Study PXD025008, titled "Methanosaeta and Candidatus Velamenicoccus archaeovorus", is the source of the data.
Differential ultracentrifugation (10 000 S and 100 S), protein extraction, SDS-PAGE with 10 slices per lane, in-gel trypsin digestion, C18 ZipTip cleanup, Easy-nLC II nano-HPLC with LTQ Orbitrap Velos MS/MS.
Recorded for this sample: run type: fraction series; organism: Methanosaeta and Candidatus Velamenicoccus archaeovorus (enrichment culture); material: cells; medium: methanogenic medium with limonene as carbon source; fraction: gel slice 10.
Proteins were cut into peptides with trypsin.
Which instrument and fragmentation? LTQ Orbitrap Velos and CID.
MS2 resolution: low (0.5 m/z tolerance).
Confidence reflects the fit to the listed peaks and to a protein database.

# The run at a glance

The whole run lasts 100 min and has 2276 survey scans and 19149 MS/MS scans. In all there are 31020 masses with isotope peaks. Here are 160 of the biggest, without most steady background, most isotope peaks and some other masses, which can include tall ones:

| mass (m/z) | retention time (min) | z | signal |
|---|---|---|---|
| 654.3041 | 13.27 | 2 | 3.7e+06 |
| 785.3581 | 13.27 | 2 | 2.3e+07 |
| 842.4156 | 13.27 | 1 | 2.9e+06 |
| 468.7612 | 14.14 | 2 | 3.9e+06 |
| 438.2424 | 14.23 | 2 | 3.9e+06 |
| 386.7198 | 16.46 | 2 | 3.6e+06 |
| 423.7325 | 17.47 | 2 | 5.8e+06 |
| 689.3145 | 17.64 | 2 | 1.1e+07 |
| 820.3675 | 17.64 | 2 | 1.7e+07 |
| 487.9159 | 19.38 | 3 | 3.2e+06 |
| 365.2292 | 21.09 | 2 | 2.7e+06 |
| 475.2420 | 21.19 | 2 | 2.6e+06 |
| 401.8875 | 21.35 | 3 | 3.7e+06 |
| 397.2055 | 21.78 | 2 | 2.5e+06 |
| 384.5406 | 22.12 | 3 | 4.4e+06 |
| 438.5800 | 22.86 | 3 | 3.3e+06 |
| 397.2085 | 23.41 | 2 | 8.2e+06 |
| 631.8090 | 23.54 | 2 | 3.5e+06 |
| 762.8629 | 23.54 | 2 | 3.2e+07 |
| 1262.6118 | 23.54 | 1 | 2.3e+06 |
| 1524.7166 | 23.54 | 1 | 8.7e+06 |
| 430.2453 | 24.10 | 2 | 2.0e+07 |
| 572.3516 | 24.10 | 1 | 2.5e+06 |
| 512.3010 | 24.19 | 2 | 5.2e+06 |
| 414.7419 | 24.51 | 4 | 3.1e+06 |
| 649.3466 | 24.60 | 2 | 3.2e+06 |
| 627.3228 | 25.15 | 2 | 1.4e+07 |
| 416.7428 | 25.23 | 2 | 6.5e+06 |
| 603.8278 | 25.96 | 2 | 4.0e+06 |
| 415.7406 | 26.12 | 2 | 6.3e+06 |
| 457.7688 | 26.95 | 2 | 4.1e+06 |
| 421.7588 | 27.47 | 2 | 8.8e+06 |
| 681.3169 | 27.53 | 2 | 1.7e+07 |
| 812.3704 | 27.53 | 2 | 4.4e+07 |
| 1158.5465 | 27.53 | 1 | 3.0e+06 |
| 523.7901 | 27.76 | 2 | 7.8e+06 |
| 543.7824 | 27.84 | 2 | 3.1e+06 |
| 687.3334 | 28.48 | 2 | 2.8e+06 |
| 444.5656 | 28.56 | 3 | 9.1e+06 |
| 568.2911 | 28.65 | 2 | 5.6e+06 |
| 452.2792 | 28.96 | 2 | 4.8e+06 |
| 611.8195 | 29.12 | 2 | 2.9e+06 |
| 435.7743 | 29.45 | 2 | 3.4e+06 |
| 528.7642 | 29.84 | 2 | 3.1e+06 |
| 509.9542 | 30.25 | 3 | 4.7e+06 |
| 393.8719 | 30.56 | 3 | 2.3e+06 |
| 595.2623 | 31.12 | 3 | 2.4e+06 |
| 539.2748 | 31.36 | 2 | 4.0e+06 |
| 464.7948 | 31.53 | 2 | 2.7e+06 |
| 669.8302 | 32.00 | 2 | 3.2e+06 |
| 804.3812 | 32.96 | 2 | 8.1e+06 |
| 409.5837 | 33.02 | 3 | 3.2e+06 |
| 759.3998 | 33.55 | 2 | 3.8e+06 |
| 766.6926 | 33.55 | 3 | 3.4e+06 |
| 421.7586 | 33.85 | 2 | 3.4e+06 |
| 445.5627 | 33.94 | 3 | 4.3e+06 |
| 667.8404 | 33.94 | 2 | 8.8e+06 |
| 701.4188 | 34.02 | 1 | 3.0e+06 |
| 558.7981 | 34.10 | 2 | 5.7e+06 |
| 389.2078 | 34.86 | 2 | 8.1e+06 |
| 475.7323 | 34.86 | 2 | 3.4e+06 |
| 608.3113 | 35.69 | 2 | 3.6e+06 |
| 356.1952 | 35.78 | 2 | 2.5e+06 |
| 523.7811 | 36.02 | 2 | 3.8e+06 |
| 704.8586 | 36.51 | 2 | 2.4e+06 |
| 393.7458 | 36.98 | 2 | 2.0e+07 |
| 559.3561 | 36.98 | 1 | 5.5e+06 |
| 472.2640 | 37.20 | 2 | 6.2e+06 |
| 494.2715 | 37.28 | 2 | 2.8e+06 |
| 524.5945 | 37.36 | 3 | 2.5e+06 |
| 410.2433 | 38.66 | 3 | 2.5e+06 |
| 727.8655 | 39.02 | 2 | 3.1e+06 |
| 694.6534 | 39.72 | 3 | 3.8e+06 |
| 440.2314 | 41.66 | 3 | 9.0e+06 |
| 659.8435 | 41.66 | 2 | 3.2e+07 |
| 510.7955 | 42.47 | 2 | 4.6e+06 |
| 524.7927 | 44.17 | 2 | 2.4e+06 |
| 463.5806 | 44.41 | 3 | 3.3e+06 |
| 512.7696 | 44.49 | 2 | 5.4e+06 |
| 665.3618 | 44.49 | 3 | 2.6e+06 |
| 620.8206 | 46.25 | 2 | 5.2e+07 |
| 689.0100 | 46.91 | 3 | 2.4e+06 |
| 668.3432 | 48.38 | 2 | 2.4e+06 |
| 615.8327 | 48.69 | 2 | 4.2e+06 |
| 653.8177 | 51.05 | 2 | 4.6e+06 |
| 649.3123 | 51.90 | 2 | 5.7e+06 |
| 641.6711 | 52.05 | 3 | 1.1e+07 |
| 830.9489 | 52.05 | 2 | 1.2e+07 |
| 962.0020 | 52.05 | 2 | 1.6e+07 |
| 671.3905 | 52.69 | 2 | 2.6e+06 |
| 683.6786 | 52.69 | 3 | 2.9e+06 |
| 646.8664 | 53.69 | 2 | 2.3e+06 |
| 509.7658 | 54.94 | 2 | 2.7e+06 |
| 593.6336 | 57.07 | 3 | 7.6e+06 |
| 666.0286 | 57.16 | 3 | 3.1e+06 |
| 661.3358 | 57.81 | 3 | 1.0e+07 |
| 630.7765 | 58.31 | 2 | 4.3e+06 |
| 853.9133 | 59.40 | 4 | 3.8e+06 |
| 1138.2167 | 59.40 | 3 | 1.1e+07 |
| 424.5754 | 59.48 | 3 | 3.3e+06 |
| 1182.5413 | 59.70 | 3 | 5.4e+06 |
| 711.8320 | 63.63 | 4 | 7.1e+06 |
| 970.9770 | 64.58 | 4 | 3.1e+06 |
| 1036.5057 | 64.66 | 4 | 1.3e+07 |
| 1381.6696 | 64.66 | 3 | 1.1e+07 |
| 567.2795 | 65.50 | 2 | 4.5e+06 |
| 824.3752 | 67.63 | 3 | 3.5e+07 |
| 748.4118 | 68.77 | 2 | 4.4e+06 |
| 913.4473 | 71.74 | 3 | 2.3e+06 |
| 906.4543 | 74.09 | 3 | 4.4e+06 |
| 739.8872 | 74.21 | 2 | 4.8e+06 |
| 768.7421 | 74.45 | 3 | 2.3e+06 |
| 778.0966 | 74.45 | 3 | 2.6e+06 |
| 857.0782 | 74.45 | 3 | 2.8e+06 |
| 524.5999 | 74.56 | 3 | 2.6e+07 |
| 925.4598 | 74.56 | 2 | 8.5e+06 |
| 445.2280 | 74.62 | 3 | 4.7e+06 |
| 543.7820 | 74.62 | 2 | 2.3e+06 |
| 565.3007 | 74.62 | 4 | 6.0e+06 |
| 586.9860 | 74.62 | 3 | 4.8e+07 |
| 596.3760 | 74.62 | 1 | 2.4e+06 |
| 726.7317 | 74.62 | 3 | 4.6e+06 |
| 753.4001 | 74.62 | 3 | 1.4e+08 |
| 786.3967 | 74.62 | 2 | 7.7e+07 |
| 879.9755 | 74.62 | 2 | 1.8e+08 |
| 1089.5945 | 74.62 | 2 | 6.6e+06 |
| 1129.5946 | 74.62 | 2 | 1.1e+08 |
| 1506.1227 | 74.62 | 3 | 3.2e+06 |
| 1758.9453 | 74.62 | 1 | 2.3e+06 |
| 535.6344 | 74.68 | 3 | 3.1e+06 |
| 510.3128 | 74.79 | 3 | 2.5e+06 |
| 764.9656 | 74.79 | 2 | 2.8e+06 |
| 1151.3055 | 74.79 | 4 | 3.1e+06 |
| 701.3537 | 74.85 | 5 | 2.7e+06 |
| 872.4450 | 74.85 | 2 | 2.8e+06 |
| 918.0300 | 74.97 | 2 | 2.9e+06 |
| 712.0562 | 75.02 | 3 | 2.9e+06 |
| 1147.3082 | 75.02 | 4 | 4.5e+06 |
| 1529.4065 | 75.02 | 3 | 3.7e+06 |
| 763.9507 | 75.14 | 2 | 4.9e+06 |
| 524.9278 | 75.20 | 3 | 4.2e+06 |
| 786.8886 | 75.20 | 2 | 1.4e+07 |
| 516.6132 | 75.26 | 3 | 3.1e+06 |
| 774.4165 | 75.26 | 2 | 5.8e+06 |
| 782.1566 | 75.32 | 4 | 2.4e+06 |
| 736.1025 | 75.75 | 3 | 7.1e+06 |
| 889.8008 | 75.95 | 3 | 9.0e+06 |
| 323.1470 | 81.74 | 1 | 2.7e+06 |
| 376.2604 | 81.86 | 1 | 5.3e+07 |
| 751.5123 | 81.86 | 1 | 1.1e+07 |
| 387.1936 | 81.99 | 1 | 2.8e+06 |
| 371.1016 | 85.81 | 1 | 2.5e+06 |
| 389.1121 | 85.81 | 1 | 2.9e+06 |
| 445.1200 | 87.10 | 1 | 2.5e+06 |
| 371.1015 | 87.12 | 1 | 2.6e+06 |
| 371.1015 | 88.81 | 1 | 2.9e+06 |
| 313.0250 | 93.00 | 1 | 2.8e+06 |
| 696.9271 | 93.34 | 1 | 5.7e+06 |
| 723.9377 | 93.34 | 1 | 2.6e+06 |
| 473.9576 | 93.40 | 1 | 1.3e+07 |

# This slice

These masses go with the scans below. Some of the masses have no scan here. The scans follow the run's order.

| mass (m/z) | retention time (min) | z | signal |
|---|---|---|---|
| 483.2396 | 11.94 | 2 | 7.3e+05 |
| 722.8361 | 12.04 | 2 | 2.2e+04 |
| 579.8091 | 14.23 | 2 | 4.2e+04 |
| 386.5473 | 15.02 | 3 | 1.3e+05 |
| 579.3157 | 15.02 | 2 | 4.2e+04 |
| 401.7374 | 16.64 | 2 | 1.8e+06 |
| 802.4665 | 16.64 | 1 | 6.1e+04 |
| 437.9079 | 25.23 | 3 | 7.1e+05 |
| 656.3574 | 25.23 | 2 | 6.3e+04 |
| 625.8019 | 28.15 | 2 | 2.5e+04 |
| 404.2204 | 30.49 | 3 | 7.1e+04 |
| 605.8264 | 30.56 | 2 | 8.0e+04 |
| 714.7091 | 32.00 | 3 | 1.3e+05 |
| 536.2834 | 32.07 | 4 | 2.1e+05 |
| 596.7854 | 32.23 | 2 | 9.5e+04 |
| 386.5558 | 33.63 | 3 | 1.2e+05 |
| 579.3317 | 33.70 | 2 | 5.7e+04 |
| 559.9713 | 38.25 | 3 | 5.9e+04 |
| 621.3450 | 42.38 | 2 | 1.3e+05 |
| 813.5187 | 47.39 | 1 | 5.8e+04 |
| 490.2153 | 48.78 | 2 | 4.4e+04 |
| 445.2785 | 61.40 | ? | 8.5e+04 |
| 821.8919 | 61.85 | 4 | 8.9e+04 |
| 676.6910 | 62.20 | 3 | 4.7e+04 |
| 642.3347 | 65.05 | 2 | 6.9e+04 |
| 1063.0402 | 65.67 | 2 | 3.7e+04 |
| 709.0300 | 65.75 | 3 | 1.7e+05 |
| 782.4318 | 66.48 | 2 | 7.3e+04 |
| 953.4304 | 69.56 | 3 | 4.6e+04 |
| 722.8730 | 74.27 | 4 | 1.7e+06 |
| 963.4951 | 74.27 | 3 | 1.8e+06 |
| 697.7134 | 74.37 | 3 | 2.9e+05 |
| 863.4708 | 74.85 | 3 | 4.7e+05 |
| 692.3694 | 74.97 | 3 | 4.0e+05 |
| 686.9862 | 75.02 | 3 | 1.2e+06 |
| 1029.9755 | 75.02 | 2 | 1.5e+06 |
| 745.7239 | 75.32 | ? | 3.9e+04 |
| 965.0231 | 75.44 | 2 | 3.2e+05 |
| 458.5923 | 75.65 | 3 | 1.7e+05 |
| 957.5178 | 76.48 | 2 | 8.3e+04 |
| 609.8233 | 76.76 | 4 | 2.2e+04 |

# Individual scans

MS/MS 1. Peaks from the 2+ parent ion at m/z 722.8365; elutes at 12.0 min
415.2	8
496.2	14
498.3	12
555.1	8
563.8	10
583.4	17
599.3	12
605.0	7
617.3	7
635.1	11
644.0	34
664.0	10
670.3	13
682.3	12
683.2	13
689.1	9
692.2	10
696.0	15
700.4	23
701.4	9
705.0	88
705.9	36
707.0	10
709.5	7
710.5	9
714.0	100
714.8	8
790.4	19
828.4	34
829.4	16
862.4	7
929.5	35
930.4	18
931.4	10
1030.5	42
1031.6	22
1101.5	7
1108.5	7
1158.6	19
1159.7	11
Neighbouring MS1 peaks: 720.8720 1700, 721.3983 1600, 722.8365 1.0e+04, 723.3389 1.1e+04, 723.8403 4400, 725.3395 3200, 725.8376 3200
Peak annotations: no assignments
Candidate: no peptide assigned

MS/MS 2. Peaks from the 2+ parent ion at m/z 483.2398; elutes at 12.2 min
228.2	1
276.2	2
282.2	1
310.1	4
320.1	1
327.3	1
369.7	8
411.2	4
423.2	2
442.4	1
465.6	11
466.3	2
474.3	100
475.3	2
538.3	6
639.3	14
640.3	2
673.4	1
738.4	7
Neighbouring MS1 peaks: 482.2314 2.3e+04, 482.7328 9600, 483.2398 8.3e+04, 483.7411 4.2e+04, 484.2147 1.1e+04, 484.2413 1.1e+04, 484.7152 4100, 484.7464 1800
Peak annotations:
474.3: precursor-H2O 2+
639.3: y5
369.7: y6 2+
738.4: y6
538.3: y4
310.1: b3-NH3
411.2: b4-NH3
423.2: y3
640.3: y5 isotope
276.2: y2
673.4: b6-NH3
228.2: b2
Candidate: QVVTDM[Oxidation]TR
Confidence: very high

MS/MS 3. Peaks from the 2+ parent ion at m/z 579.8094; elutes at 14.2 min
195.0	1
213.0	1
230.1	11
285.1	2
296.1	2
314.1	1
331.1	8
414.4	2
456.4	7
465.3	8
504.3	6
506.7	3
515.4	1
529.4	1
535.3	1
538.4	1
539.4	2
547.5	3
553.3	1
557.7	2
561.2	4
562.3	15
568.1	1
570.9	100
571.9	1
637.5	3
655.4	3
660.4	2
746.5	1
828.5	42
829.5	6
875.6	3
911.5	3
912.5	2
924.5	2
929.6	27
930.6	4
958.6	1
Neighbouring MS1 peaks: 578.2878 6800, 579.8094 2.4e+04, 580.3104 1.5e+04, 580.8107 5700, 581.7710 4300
Peak annotations: no assignments
Candidate: unassigned

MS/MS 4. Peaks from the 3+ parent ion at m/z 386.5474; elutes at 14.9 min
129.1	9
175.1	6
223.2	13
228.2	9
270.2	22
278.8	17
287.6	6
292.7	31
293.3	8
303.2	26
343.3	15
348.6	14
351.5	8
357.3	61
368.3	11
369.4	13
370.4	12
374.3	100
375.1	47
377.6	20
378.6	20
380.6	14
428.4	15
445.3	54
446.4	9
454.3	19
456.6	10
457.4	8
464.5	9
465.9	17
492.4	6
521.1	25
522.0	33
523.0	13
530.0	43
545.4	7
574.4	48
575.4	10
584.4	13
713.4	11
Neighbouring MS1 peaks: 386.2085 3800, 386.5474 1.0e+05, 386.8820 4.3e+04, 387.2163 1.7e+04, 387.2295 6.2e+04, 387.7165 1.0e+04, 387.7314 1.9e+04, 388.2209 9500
Peak annotations:
374.3: y3
357.3: b6 2+
445.3: y4
574.4: y5
530.0: y9 2+
292.7: b5 2+
303.2: y2
465.9: y8 2+
278.8: y5-H2O 2+
343.3: b3
380.6: precursor-H2O 3+
584.4: b5
223.2: y4 2+
713.4: b6
575.4: y5 isotope
446.4: y4 isotope
228.2: b2
175.1: y1
492.4: b9 2+
287.6: y5 2+
Candidate: VKDLQEAAQR
Confidence: very high

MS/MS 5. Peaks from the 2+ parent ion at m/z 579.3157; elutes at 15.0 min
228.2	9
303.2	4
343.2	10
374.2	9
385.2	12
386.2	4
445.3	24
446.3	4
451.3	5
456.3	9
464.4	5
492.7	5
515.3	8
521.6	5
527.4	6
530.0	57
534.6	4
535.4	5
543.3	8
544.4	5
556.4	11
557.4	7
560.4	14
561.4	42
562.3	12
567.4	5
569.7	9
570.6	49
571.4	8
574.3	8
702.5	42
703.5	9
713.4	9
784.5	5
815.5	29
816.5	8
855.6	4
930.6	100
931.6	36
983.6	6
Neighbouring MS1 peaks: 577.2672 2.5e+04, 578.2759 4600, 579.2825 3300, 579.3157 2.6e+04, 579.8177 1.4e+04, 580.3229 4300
Same neutral mass as scan 4, at another charge and at about the same time. Shared peaks include scan 4's b2, b3, b6, y2, y3, y4, y5 and y9 2+.
Peak annotations:
930.6: y8
530.0: y9 2+
570.6: precursor-H2O 2+
702.5: y6
931.6: y8 isotope
815.5: y7
445.3: y4
556.4: a5 or y5-H2O
343.2: b3
713.4: b6
374.2: y3
703.5: y6 isotope
456.3: b4
228.2: b2
574.3: y5
816.5: y7 isotope
983.6: b9
567.4: b5-NH3
784.5: b7
303.2: y2
855.6: b8
446.3: y4 isotope
Candidate: VKDLQEAAQR
Confidence: very high

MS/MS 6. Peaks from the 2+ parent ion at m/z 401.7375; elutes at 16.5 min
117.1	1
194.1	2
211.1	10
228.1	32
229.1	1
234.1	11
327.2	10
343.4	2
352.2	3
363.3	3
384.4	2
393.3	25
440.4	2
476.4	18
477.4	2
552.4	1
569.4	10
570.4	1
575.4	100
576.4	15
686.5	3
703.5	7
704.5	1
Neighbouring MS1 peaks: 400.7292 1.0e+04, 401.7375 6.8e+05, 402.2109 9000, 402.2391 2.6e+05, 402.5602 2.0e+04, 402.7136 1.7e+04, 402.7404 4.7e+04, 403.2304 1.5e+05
Peak annotations:
575.4: y5
228.1: b2
476.4: y4
576.4: y5 isotope
234.1: y2
211.1: b2-NH3
327.2: b3
569.4: b5
703.5: y6
352.2: y6 2+
363.3: y3
686.5: y6-NH3
343.4: y6-H2O 2+
477.4: y4 isotope
440.4: b4
704.5: y6 isotope
570.4: b5 isotope
Candidate: VQVLESK
Confidence: very high

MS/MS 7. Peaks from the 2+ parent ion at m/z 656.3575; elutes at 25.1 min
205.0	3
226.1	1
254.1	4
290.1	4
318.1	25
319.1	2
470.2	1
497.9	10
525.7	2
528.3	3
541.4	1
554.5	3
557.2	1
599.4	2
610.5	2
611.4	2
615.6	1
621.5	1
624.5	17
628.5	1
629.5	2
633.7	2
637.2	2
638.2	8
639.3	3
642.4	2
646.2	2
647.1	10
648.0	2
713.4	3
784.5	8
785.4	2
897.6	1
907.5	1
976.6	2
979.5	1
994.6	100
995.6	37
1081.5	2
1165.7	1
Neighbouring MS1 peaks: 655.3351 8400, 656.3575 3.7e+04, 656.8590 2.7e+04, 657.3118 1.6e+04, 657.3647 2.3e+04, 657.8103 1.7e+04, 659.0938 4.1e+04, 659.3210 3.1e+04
Peak annotations:
994.6: y10
995.6: y10 isotope
318.1: b3
624.5: y6-H2O
647.1: precursor-H2O 2+
497.9: y10 2+
784.5: y8
290.1: a3
713.4: y7
554.5: y11 2+
205.0: b2
528.3: b5
976.6: y10-H2O
785.4: y8 isotope
541.4: y5
979.5: b10
Candidate: M[Oxidation]GIPIAATAHSVK
Confidence: very high

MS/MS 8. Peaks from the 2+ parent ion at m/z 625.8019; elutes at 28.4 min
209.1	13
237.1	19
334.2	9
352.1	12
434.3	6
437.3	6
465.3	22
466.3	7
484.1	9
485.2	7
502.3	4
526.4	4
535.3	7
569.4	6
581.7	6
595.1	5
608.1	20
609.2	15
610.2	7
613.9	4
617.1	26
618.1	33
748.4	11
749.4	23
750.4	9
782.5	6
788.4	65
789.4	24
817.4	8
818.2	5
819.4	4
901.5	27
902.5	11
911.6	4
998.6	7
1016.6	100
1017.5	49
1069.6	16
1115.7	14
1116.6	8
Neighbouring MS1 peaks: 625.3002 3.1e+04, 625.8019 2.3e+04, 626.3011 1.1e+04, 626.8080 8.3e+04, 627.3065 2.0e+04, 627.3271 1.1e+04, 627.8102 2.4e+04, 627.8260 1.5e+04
Peak annotations: no assignments
Candidate: no confident match

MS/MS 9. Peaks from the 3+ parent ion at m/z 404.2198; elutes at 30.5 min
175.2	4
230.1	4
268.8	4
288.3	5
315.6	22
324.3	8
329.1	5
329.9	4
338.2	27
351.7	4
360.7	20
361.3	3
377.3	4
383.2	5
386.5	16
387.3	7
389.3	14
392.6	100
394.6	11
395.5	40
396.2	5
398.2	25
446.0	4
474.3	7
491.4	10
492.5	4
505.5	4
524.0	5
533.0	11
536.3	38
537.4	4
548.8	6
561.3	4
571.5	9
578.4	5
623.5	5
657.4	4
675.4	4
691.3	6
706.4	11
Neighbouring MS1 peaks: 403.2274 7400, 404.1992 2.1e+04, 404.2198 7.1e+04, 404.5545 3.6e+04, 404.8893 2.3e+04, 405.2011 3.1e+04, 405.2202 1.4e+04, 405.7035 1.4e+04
Peak annotations:
536.3: y4
338.2: b6 2+
398.2: precursor-H2O 3+
360.7: y6 2+
389.3: y3
533.0: b9 2+ or y9-H2O 2+
491.4: b4 or y8 2+
474.3: b4-NH3
623.5: y5
537.4: y4 isotope
675.4: b6
377.3: b3
657.4: b6-H2O
230.1: b2
Candidate: KTFNPSFIEK
Confidence: very high

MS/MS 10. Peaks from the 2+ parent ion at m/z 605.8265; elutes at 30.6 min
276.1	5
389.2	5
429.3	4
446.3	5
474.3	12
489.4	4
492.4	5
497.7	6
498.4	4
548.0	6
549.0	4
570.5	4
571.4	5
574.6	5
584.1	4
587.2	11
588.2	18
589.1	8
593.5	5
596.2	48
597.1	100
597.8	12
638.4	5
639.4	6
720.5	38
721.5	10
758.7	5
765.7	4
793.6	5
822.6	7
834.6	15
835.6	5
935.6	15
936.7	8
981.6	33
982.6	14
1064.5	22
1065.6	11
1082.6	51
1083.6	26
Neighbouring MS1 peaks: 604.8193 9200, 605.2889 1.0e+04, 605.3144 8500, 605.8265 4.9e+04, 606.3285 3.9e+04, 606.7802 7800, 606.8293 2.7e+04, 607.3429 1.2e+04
Peak annotations:
597.1: precursor-H2O 2+
1082.6: y9
720.5: y6
981.6: y8
1083.6: y9 isotope
1064.5: b9
935.6: b8
834.6: y7
982.6: y8 isotope
474.3: b4-NH3
721.5: y6 isotope
936.7: b8 isotope
822.6: b7
835.6: y7 isotope
571.4: b5-NH3
389.2: y3
276.1: y2
570.5: b5-H2O
Candidate: KTFNPSFIEK
Confidence: very high

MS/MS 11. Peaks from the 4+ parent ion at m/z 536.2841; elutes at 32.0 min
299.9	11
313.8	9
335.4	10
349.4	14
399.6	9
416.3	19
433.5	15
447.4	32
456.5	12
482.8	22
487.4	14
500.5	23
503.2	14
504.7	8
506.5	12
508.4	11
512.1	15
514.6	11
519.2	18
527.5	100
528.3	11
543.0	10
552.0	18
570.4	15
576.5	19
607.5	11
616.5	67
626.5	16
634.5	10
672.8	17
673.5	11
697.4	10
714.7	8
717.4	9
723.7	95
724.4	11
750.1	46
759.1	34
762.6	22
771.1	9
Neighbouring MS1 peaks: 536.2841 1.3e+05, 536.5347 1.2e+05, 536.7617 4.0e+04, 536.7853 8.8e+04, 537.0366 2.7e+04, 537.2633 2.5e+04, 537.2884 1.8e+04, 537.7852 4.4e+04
Peak annotations:
527.5: b4
723.7: y12 2+
616.5: y10 2+
750.1: y13-H2O 2+
759.1: y13 2+
416.3: y3
552.0: y9 2+
626.5: b5
349.4: b6 2+
456.5: b8 2+
528.3: b4 isotope
697.4: b6
771.1: b13 2+
313.8: b5 2+
717.4: y6
Candidate: LREQVATLEEQKDADLQR
Confidence: very high

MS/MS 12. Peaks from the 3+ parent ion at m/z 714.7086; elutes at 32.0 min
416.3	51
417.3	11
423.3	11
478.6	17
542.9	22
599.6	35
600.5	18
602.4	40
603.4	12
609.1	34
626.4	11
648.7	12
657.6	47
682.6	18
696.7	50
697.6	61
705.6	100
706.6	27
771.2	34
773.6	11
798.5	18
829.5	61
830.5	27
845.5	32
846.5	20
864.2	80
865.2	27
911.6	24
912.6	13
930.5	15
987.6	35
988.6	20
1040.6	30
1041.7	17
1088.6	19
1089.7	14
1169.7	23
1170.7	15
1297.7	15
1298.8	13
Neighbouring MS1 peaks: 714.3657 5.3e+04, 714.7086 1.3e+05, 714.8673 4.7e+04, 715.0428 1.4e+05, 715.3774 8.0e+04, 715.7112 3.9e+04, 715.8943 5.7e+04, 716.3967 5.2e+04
Same neutral mass as scan 11, in a different charge state and at about the same time. The peaks in common include that scan's b5, b6, b13 2+ and y3.
Peak annotations:
864.2: b15 2+
697.6: b6
416.3: y3
602.4: y5
771.2: b13 2+
845.5: y7
1040.6: b9
911.6: b8
1169.7: b10
542.9: y9-H2O 2+
846.5: y7 isotope
798.5: b7
1041.7: b9 isotope
1170.7: b10 isotope
1297.7: b11
1298.8: b11 isotope
912.6: b8 isotope
603.4: y5 isotope
423.3: y7 2+
417.3: y3 isotope
626.4: b5
Candidate: LREQVATLEEQKDADLQR
Confidence: very high

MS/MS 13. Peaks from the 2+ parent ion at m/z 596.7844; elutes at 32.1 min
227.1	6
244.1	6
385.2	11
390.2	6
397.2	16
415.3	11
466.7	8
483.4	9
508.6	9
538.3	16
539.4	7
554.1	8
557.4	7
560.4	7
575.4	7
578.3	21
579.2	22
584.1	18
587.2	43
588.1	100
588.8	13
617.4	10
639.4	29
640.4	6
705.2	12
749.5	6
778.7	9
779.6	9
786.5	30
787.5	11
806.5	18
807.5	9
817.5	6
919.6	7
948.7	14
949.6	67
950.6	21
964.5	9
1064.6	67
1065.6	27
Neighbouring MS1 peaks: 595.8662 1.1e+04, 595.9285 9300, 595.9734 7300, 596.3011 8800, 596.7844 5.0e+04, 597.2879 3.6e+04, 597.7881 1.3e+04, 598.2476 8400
Peak annotations:
588.1: precursor-H2O 2+
949.6: y7
1064.6: y8
786.5: y6
639.4: y5
1065.6: y8 isotope
950.6: y7 isotope
538.3: y4
787.5: y6 isotope
539.4: y4 isotope
244.1: b2
227.1: b2-NH3
640.4: y5 isotope
390.2: b3-NH3
Candidate: KDYFTYAER
Confidence: very high

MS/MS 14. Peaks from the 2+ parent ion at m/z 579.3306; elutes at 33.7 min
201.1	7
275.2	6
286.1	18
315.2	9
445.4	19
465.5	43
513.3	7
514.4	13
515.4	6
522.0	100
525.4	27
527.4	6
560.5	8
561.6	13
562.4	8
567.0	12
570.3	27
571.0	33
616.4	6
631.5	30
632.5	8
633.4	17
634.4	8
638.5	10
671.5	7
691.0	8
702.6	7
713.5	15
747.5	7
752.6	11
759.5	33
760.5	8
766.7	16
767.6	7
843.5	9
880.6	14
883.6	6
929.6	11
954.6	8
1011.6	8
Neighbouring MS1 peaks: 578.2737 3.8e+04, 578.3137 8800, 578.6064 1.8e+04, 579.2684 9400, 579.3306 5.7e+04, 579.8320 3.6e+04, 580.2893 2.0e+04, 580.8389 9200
Peak annotations:
522.0: y11 2+
465.5: y10 2+
759.5: y8
631.5: y7
570.3: precursor-H2O 2+
445.4: y5
286.1: b3
713.5: b7
929.6: y10
560.5: y6
1011.6: b11
760.5: y8 isotope
632.5: y7 isotope
954.6: b10
201.1: a2
883.6: b9
275.2: y3
527.4: b5
Candidate: DLGLKADGIAGK
Confidence: very high

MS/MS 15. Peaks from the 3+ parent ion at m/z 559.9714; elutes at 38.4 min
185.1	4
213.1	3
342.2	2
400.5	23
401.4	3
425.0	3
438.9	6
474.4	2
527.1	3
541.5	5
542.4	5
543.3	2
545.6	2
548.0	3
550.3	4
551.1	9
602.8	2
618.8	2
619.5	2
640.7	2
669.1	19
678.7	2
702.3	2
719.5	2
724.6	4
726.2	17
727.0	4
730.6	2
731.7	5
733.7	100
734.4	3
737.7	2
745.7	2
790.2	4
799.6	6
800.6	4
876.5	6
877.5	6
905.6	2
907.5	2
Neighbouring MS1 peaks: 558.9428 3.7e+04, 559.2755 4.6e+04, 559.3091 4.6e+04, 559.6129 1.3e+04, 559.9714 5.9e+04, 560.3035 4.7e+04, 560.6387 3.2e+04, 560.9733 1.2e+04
Peak annotations:
733.7: y14 2+
669.1: y13 2+
790.2: y15 2+
185.1: a2
213.1: b2
474.4: y8-H2O 2+
Candidate: VIEGGSGLFIAM[Oxidation]PSRK
Confidence: moderate

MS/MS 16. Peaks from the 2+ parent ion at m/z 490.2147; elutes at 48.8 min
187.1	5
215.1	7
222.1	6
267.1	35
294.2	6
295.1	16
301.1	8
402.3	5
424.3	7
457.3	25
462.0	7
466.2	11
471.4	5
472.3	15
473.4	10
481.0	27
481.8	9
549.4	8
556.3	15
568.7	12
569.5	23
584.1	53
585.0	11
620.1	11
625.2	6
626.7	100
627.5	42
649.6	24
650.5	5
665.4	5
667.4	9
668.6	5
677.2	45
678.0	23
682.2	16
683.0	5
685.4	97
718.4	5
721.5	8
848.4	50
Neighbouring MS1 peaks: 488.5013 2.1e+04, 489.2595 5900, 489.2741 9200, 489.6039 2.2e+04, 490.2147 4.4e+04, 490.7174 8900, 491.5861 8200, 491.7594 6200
Peak annotations:
685.4: y5
848.4: y6
267.1: a2
295.1: b2
556.3: y4
667.4: y5-H2O
424.3: b3
718.4: b5
668.6: y5-H2O isotope
Candidate: MYEFFDK
Confidence: high

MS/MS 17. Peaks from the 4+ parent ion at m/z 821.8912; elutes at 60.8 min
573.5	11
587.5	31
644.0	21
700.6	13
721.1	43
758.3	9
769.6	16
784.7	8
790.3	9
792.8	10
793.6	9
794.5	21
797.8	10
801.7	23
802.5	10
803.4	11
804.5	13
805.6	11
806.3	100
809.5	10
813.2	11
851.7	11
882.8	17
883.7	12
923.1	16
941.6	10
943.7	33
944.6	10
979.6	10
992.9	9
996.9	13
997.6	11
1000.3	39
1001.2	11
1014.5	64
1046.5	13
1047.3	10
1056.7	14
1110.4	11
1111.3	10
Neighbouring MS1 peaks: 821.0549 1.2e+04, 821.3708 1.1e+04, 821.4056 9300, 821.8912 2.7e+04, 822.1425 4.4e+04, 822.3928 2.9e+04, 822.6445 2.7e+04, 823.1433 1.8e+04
Peak annotations: no assignments
Candidate: none found

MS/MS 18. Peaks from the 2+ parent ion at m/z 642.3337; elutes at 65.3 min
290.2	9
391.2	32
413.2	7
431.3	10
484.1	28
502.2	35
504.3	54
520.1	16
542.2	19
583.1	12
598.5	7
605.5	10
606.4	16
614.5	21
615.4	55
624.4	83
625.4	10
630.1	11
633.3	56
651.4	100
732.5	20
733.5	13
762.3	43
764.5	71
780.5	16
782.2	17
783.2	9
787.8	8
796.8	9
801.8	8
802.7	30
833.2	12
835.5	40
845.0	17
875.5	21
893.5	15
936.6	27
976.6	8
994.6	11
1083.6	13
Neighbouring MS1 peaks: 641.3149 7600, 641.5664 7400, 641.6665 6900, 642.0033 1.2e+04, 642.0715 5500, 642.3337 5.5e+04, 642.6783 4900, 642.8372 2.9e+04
Peak annotations:
651.4: y5
764.5: y6
615.4: b6-H2O
504.3: y4
762.3: b7-H2O
835.5: y7
502.2: b5-H2O
391.2: y3
936.6: y8
875.5: b8-H2O
780.5: b7
893.5: b8
1083.6: y9
994.6: b9
431.3: b4-H2O
290.2: y2
976.6: b9-H2O
Candidate: EAFTALFITDR
Confidence: very high

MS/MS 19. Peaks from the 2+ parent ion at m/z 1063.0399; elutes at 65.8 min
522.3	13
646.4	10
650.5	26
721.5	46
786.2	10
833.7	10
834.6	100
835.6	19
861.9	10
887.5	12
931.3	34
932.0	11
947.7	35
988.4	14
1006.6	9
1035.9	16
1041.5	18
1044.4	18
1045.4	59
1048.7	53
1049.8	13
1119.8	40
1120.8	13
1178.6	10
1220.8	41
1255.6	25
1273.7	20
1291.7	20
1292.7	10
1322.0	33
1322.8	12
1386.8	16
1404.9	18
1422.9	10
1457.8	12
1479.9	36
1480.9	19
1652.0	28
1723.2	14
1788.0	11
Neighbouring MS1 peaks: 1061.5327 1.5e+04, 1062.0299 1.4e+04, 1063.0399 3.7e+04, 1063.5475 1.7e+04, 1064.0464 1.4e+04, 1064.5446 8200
Peak annotations:
834.6: y7
1048.7: y9
721.5: y6
1220.8: y11
1119.8: y10
1479.9: y14
947.7: y8
1322.0: y12
1652.0: y16
650.5: y5
1273.7: b14-H2O
1291.7: b14
835.6: y7 isotope
1480.9: y14 isotope
1404.9: y13-H2O or b15
1386.8: b15-H2O
1723.2: y17
1049.8: y9 isotope
522.3: y4
1120.8: y10 isotope
1457.8: b16-H2O
887.5: b10-H2O
1322.8: y12 isotope
1788.0: b19
861.9: y17 2+
1178.6: b13
646.4: b7
1292.7: b14 isotope
1422.9: y13
1006.6: b11
Candidate: TSDVAGDGTTTATILAQAIYR
Confidence: very high

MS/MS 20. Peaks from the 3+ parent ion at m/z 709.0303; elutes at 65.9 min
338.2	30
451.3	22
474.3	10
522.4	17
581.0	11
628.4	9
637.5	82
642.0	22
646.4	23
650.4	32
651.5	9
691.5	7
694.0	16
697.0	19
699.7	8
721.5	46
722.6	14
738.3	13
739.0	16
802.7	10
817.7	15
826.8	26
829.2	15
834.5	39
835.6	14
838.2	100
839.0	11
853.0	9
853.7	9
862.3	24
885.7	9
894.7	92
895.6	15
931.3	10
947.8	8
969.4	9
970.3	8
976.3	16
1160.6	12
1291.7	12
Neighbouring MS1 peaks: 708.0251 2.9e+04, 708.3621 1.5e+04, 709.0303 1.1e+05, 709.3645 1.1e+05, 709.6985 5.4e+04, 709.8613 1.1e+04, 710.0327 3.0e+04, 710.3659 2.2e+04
The same neutral mass as scan 19, at another charge and at about the same time. The peaks in common include scan 19's b14, y4, y5, y6, y7 and y17 2+.
Peak annotations:
838.2: b18 2+
894.7: b19 2+
637.5: b14-H2O 2+
721.5: y6
834.5: y7
650.4: y5
338.2: y2
826.8: y16 2+
862.3: y17 2+
646.4: b14 2+ or b7
451.3: y3
522.4: y4
976.3: b20 2+
694.0: b15-H2O 2+
829.2: b18-H2O 2+
835.6: y7 isotope
722.6: y6 isotope
738.3: b16 2+
1291.7: b14
1160.6: b13-H2O
581.0: b13-H2O 2+
802.7: b17 2+
474.3: b5 or y8 2+
651.5: y5 isotope
969.4: y19 2+
853.0: y17-H2O 2+
628.4: b7-H2O
885.7: b19-H2O 2+
Candidate: TSDVAGDGTTTATILAQAIYR
Confidence: very high

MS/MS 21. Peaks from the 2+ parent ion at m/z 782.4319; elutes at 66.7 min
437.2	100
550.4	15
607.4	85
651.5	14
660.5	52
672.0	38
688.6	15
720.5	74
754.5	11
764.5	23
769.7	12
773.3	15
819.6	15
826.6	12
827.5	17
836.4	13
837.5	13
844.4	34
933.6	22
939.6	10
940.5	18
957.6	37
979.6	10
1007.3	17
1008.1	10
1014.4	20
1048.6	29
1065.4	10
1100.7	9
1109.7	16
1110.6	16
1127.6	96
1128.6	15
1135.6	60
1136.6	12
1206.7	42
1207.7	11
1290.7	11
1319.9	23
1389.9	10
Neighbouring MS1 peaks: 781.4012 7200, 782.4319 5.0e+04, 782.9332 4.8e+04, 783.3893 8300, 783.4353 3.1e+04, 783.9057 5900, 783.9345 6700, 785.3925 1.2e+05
Peak annotations:
437.2: y3
1127.6: b11
607.4: y5
720.5: y6
1135.6: y10
660.5: y12 2+
1206.7: y11
957.6: b9
844.4: b8
1048.6: y9
1319.9: y12
933.6: y8
940.5: b9-NH3
827.5: b8-NH3
1110.6: b11-NH3
1109.7: b11-H2O
1128.6: b11 isotope
550.4: y4
819.6: y7
651.5: y12-H2O 2+
1136.6: y10 isotope
1290.7: b12
1207.7: y11 isotope
1389.9: b13
939.6: b9-H2O
Candidate: IMLASDNVLGIYVR
Confidence: very high

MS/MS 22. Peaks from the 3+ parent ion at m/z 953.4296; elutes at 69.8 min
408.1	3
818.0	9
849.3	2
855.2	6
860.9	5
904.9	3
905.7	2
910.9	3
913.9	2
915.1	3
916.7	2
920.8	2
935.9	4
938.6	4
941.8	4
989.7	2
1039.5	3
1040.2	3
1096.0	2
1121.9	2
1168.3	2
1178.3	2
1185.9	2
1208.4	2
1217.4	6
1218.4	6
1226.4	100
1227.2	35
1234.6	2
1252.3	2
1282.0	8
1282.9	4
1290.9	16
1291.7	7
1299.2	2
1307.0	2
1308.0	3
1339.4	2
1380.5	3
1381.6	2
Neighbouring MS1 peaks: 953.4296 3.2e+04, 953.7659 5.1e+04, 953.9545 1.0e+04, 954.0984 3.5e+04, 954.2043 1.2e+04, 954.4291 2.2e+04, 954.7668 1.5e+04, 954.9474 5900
Peak annotations: no assignments
Candidate: none found

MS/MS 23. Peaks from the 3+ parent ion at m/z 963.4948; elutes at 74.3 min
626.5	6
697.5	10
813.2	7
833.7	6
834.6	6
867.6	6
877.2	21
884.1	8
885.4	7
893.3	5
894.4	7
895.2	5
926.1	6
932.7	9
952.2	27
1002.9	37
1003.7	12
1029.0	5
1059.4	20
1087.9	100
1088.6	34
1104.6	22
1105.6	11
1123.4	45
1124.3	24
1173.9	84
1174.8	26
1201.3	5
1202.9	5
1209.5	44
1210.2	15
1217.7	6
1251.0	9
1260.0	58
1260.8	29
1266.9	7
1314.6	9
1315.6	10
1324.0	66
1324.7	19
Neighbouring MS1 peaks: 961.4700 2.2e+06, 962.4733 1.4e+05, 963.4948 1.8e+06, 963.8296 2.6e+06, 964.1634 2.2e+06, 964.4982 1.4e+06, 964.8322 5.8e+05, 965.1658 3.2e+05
Peak annotations:
1087.9: y20 2+
1173.9: y22 2+
1324.0: y26 2+
1260.0: y24 2+
1123.4: y21 2+
1209.5: y23 2+
1002.9: y18 2+
952.2: y17 2+
1104.6: y10
1059.4: y19 2+
1105.6: y10 isotope
932.7: y8
884.1: b18-H2O 2+
813.2: y15 2+
1266.9: b25 2+
885.4: b10
894.4: y16 2+
1217.7: y11
926.1: y27 3+
626.5: b7-H2O
893.3: b18 2+
Candidate: IEGATATAGITDYAQHALGDVTFVELPK
Confidence: very high

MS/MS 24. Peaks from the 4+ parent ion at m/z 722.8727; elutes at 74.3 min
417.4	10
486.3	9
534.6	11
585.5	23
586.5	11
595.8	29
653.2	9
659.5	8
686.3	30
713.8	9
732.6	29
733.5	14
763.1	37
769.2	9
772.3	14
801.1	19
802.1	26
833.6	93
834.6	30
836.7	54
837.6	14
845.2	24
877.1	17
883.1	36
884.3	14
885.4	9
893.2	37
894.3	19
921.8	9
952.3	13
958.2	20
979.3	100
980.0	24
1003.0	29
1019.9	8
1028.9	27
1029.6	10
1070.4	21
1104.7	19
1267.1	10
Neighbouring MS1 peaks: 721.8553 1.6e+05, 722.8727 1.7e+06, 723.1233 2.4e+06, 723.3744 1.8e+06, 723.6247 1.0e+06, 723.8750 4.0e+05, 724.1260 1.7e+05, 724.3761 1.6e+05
The same neutral mass as scan 23, in a different charge state and at about the same time. Recurring here: that scan's b18 2+, b25 2+, y10, y17 2+ and y18 2+.
Peak annotations:
979.3: b20 2+
833.6: y7
836.7: b17 2+
893.2: b18 2+
883.1: y26 3+
834.6: y7 isotope
1003.0: y18 2+
732.6: y6 or b15 2+
1028.9: b21 2+
585.5: y5
1104.7: y10
801.1: b16 2+
772.3: b9
952.3: y17 2+
586.5: y5 isotope
1267.1: b25 2+
417.4: y7 2+
1029.6: y9-H2O
486.3: y4
921.8: b19 2+
659.5: b14-H2O 2+
Candidate: IEGATATAGITDYAQHALGDVTFVELPK
Confidence: very high

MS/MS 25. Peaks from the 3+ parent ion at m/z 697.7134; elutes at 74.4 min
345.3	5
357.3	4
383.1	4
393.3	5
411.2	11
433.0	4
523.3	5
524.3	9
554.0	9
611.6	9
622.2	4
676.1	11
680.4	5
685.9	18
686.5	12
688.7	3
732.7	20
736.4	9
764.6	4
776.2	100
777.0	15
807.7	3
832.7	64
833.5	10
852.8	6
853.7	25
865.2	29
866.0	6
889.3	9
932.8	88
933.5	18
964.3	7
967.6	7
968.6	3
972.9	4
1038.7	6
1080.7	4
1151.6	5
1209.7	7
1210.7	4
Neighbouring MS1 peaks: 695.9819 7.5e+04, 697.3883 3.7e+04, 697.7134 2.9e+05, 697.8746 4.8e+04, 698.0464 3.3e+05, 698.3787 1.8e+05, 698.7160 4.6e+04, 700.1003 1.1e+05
Peak annotations:
776.2: y13 2+
932.8: y16 2+
832.7: y14 2+
865.2: b15-H2O 2+
732.7: y12 2+
676.1: y11 2+
411.2: b4-NH3
524.3: b5-NH3
889.3: y15 2+
611.6: y10 2+
736.4: y6
554.0: y9 2+
967.6: b9-H2O
1209.7: b11-H2O
523.3: b5-H2O
345.3: y3
622.2: y16 3+
1210.7: b11-H2O isotope
433.0: y7 2+
968.6: b9-H2O isotope
Candidate: QVSLLSIEDIEKFEDVVK
Confidence: very high

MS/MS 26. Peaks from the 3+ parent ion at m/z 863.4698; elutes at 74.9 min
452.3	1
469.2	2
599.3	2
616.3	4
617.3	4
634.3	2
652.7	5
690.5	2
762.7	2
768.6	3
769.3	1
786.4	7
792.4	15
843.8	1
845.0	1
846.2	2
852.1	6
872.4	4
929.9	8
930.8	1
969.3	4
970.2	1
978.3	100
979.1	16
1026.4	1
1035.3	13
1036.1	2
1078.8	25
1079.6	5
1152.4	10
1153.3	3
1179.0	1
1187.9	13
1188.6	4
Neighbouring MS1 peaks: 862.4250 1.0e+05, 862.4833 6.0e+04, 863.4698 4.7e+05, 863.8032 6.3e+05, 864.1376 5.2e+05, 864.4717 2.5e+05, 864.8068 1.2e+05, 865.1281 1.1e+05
Peak annotations:
978.3: y18 2+
1078.8: y20 2+
792.4: y22 3+
1187.9: y22 2+
1035.3: y19 2+
1152.4: y21 2+
929.9: y17 2+
872.4: y7
768.6: y21 3+
634.3: b6
690.5: y19 3+
Candidate: TIAFSNPN[Deamidated]GQVTITLSAVEDLIKR
Confidence: moderate

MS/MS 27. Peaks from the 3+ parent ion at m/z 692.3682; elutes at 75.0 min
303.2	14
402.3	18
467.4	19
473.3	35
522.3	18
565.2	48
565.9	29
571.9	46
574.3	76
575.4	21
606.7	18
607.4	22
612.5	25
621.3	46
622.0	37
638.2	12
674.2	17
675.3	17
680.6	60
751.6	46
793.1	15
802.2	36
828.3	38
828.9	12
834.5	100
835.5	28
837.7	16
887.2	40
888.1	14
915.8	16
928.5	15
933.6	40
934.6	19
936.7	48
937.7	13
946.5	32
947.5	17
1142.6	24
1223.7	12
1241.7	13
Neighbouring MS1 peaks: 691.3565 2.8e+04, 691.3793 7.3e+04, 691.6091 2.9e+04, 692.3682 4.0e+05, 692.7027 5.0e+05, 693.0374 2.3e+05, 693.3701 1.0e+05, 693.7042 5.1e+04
Peak annotations:
834.5: y8
574.3: y6
936.7: b17 2+
565.2: y11 2+
751.6: b13 2+
571.9: b10 2+
621.3: b11 2+
887.2: b16 2+
933.6: y9
622.0: y12 2+
802.2: b14 2+
473.3: y5
946.5: b8
835.5: y8 isotope
612.5: b11-H2O 2+
1142.6: b10
575.4: y6 isotope
934.6: y9 isotope
467.4: y9 2+
402.3: y4
522.3: b9 2+
947.5: b8 isotope
837.7: b15 2+
793.1: b14-H2O 2+
928.5: b8-H2O
303.2: y3
1241.7: b11
Candidate: EDDETKDIPVVFLTAVVGK
Confidence: very high

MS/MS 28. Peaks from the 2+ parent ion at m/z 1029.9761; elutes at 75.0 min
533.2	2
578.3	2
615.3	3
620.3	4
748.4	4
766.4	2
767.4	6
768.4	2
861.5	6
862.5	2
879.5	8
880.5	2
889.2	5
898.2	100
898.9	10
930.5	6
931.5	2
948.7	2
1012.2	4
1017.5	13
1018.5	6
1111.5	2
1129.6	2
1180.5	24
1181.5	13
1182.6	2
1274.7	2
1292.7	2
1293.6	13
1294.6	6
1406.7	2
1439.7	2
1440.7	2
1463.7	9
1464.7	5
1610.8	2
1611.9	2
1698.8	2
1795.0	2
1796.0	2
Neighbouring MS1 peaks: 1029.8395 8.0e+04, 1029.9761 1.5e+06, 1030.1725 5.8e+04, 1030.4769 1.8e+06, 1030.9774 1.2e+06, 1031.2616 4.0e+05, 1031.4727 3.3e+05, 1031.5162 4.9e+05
Peak annotations:
898.2: y16 2+
1180.5: y10
1293.6: y11
1181.5: y10 isotope
1017.5: y9
1463.7: y13
879.5: b8
1018.5: y9 isotope
767.4: y7
1294.6: y11 isotope
930.5: y8
861.5: b8-H2O
1464.7: y13 isotope
620.3: y6
748.4: b7-H2O
931.5: y8 isotope
880.5: b8 isotope
1610.8: y14
766.4: b7
1439.7: b12
948.7: y17 2+
533.2: y5
1795.0: y16
1129.6: b10
768.4: y7 isotope
1292.7: b11
1796.0: y16 isotope
1440.7: b12 isotope
1698.8: b15
1274.7: b11-H2O
1611.9: y14 isotope
578.3: b5-H2O
1111.5: b10-H2O
Candidate: YTPSFGLIYSYFSGDADR
Confidence: very high

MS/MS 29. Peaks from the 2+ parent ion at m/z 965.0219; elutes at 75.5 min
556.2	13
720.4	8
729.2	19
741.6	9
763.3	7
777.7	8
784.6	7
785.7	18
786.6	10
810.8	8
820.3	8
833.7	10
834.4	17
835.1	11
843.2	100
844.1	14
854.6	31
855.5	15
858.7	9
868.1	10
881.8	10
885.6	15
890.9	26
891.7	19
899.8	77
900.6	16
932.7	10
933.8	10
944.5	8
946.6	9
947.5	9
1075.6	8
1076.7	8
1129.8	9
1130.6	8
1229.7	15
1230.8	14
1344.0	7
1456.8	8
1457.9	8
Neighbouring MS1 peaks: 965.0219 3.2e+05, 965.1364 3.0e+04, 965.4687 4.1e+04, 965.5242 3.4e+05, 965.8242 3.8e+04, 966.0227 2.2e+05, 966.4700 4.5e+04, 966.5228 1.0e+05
Peak annotations:
843.2: b16 2+
899.8: b17 2+
854.6: b9
729.2: b14 2+
785.7: b15 2+
855.5: b9 isotope
1229.7: b12
1230.8: b12 isotope
556.2: b6
741.6: b8
946.6: y8
1075.6: y9
1456.8: b14
1457.9: b14 isotope
Candidate: GKDAALNAIEM[Oxidation]VNLLDII
Confidence: very high

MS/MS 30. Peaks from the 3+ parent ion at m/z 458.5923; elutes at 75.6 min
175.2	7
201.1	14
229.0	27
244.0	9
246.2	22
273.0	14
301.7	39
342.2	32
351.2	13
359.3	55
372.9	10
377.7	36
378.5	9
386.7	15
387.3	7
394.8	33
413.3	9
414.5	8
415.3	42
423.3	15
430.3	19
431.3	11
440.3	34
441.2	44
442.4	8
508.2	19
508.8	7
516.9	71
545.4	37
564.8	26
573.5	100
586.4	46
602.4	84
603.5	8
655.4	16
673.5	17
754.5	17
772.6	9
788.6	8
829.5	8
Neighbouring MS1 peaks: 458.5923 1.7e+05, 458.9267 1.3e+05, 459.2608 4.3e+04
Peak annotations:
573.5: y10 2+
602.4: y5
516.9: y9 2+
359.3: y3
586.4: b5
415.3: b8 2+
301.7: y5 2+
545.4: y4
377.7: b7-H2O 2+
394.8: y7 2+
342.2: b3
246.2: y2
673.5: b6
754.5: b7-H2O
655.4: b6-H2O
201.1: a2
351.2: y6 2+
772.6: b7
829.5: b8
788.6: y7
603.5: y5 isotope
175.2: y1
Candidate: DLILMSVGWLAR
Confidence: very high

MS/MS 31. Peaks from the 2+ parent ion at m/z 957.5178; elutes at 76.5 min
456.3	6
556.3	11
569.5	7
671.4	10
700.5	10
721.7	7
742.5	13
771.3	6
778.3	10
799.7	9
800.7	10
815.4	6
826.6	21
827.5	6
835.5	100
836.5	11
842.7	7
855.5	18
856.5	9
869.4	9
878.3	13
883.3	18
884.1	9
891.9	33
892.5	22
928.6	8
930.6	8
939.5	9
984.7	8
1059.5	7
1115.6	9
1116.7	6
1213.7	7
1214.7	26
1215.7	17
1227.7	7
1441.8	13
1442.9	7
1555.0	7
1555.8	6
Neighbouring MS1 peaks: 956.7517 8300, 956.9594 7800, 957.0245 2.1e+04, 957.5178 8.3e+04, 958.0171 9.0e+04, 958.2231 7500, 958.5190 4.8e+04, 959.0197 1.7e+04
Relative to scan 29, the neutral mass is about 15.01 Da lighter. Recurring here: that scan's b6. Moved by the same mass, divided by the ion's charge: scan 29's b12 to 1214.7, b14 to 1441.8, b14 2+ to 721.7, b16 2+ to 835.5, b17 2+ to 891.9.
Peak annotations:
835.5: b16 2+
891.9: b17 2+
1214.7: b12
855.5: b9
1215.7: b12 isotope
1441.8: b14
742.5: b8
556.3: b6
700.5: y6
671.4: b7
799.7: y7
856.5: b9 isotope
1115.6: b11
984.7: b10
930.6: y8
1059.5: y9
1555.0: b15
721.7: b14 2+
569.5: y5-NH3
1442.9: b14 isotope
1116.7: b11 isotope
456.3: y4-NH3
1555.8: b15 isotope
Candidate: GKDAALN[Deamidated]AIEMVNLLDII
Confidence: high

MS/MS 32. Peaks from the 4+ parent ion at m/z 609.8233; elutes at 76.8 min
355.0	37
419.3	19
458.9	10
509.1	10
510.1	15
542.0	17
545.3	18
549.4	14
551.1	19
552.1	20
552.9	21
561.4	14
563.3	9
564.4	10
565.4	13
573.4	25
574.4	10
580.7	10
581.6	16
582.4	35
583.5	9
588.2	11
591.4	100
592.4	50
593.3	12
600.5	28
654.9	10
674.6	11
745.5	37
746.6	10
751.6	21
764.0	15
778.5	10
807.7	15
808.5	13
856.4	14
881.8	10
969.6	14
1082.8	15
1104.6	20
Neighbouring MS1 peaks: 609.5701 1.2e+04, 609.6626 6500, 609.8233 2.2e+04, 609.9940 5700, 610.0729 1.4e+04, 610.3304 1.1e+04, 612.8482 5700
Peak annotations:
561.4: y5
674.6: y6
458.9: y8 2+
881.8: b15 2+
Candidate: IEDMIKEIESMTVLELSDLVK selected as M+1
Confidence: low

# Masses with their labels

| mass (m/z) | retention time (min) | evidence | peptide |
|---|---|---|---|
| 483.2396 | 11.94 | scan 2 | QVVTDM[Oxidation]TR |
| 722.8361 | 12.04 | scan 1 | unknown |
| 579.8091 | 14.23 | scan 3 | unknown |
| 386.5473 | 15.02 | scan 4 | VKDLQEAAQR |
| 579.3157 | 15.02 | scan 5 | VKDLQEAAQR |
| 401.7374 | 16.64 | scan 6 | VQVLESK |
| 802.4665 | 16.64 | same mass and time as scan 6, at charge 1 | VQVLESK |
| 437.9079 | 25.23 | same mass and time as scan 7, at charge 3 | M[Oxidation]GIPIAATAHSVK |
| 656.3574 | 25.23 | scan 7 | M[Oxidation]GIPIAATAHSVK |
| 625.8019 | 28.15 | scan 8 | unknown |
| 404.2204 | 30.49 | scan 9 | KTFNPSFIEK |
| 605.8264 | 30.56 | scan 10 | KTFNPSFIEK |
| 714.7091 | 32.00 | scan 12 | LREQVATLEEQKDADLQR |
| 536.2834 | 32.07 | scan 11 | LREQVATLEEQKDADLQR |
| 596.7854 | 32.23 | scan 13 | KDYFTYAER |
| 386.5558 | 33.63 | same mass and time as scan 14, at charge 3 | DLGLKADGIAGK |
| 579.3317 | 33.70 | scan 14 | DLGLKADGIAGK |
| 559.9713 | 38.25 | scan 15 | VIEGGSGLFIAM[Oxidation]PSRK (uncertain) |
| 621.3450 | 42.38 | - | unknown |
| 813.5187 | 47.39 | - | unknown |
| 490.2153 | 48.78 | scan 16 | MYEFFDK |
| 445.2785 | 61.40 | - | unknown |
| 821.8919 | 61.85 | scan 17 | unknown |
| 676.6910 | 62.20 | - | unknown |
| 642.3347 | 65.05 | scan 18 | EAFTALFITDR |
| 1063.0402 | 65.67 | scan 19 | TSDVAGDGTTTATILAQAIYR |
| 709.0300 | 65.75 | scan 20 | TSDVAGDGTTTATILAQAIYR |
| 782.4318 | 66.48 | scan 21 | IMLASDNVLGIYVR |
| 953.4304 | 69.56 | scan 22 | unknown |
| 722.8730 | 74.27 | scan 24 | IEGATATAGITDYAQHALGDVTFVELPK |
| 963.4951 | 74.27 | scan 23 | IEGATATAGITDYAQHALGDVTFVELPK |
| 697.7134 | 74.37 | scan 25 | QVSLLSIEDIEKFEDVVK |
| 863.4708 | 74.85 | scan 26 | TIAFSNPN[Deamidated]GQVTITLSAVEDLIKR (uncertain) |
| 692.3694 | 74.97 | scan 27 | EDDETKDIPVVFLTAVVGK |
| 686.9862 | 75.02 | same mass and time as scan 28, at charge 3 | YTPSFGLIYSYFSGDADR |
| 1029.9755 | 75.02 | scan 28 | YTPSFGLIYSYFSGDADR |
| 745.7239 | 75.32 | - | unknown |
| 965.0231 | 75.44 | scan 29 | GKDAALNAIEM[Oxidation]VNLLDII |
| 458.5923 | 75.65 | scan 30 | DLILMSVGWLAR |
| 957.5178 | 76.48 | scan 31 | GKDAALN[Deamidated]AIEMVNLLDII |
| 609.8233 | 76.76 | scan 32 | IEDMIKEIESMTVLELSDLVK selected as M+1 (uncertain) |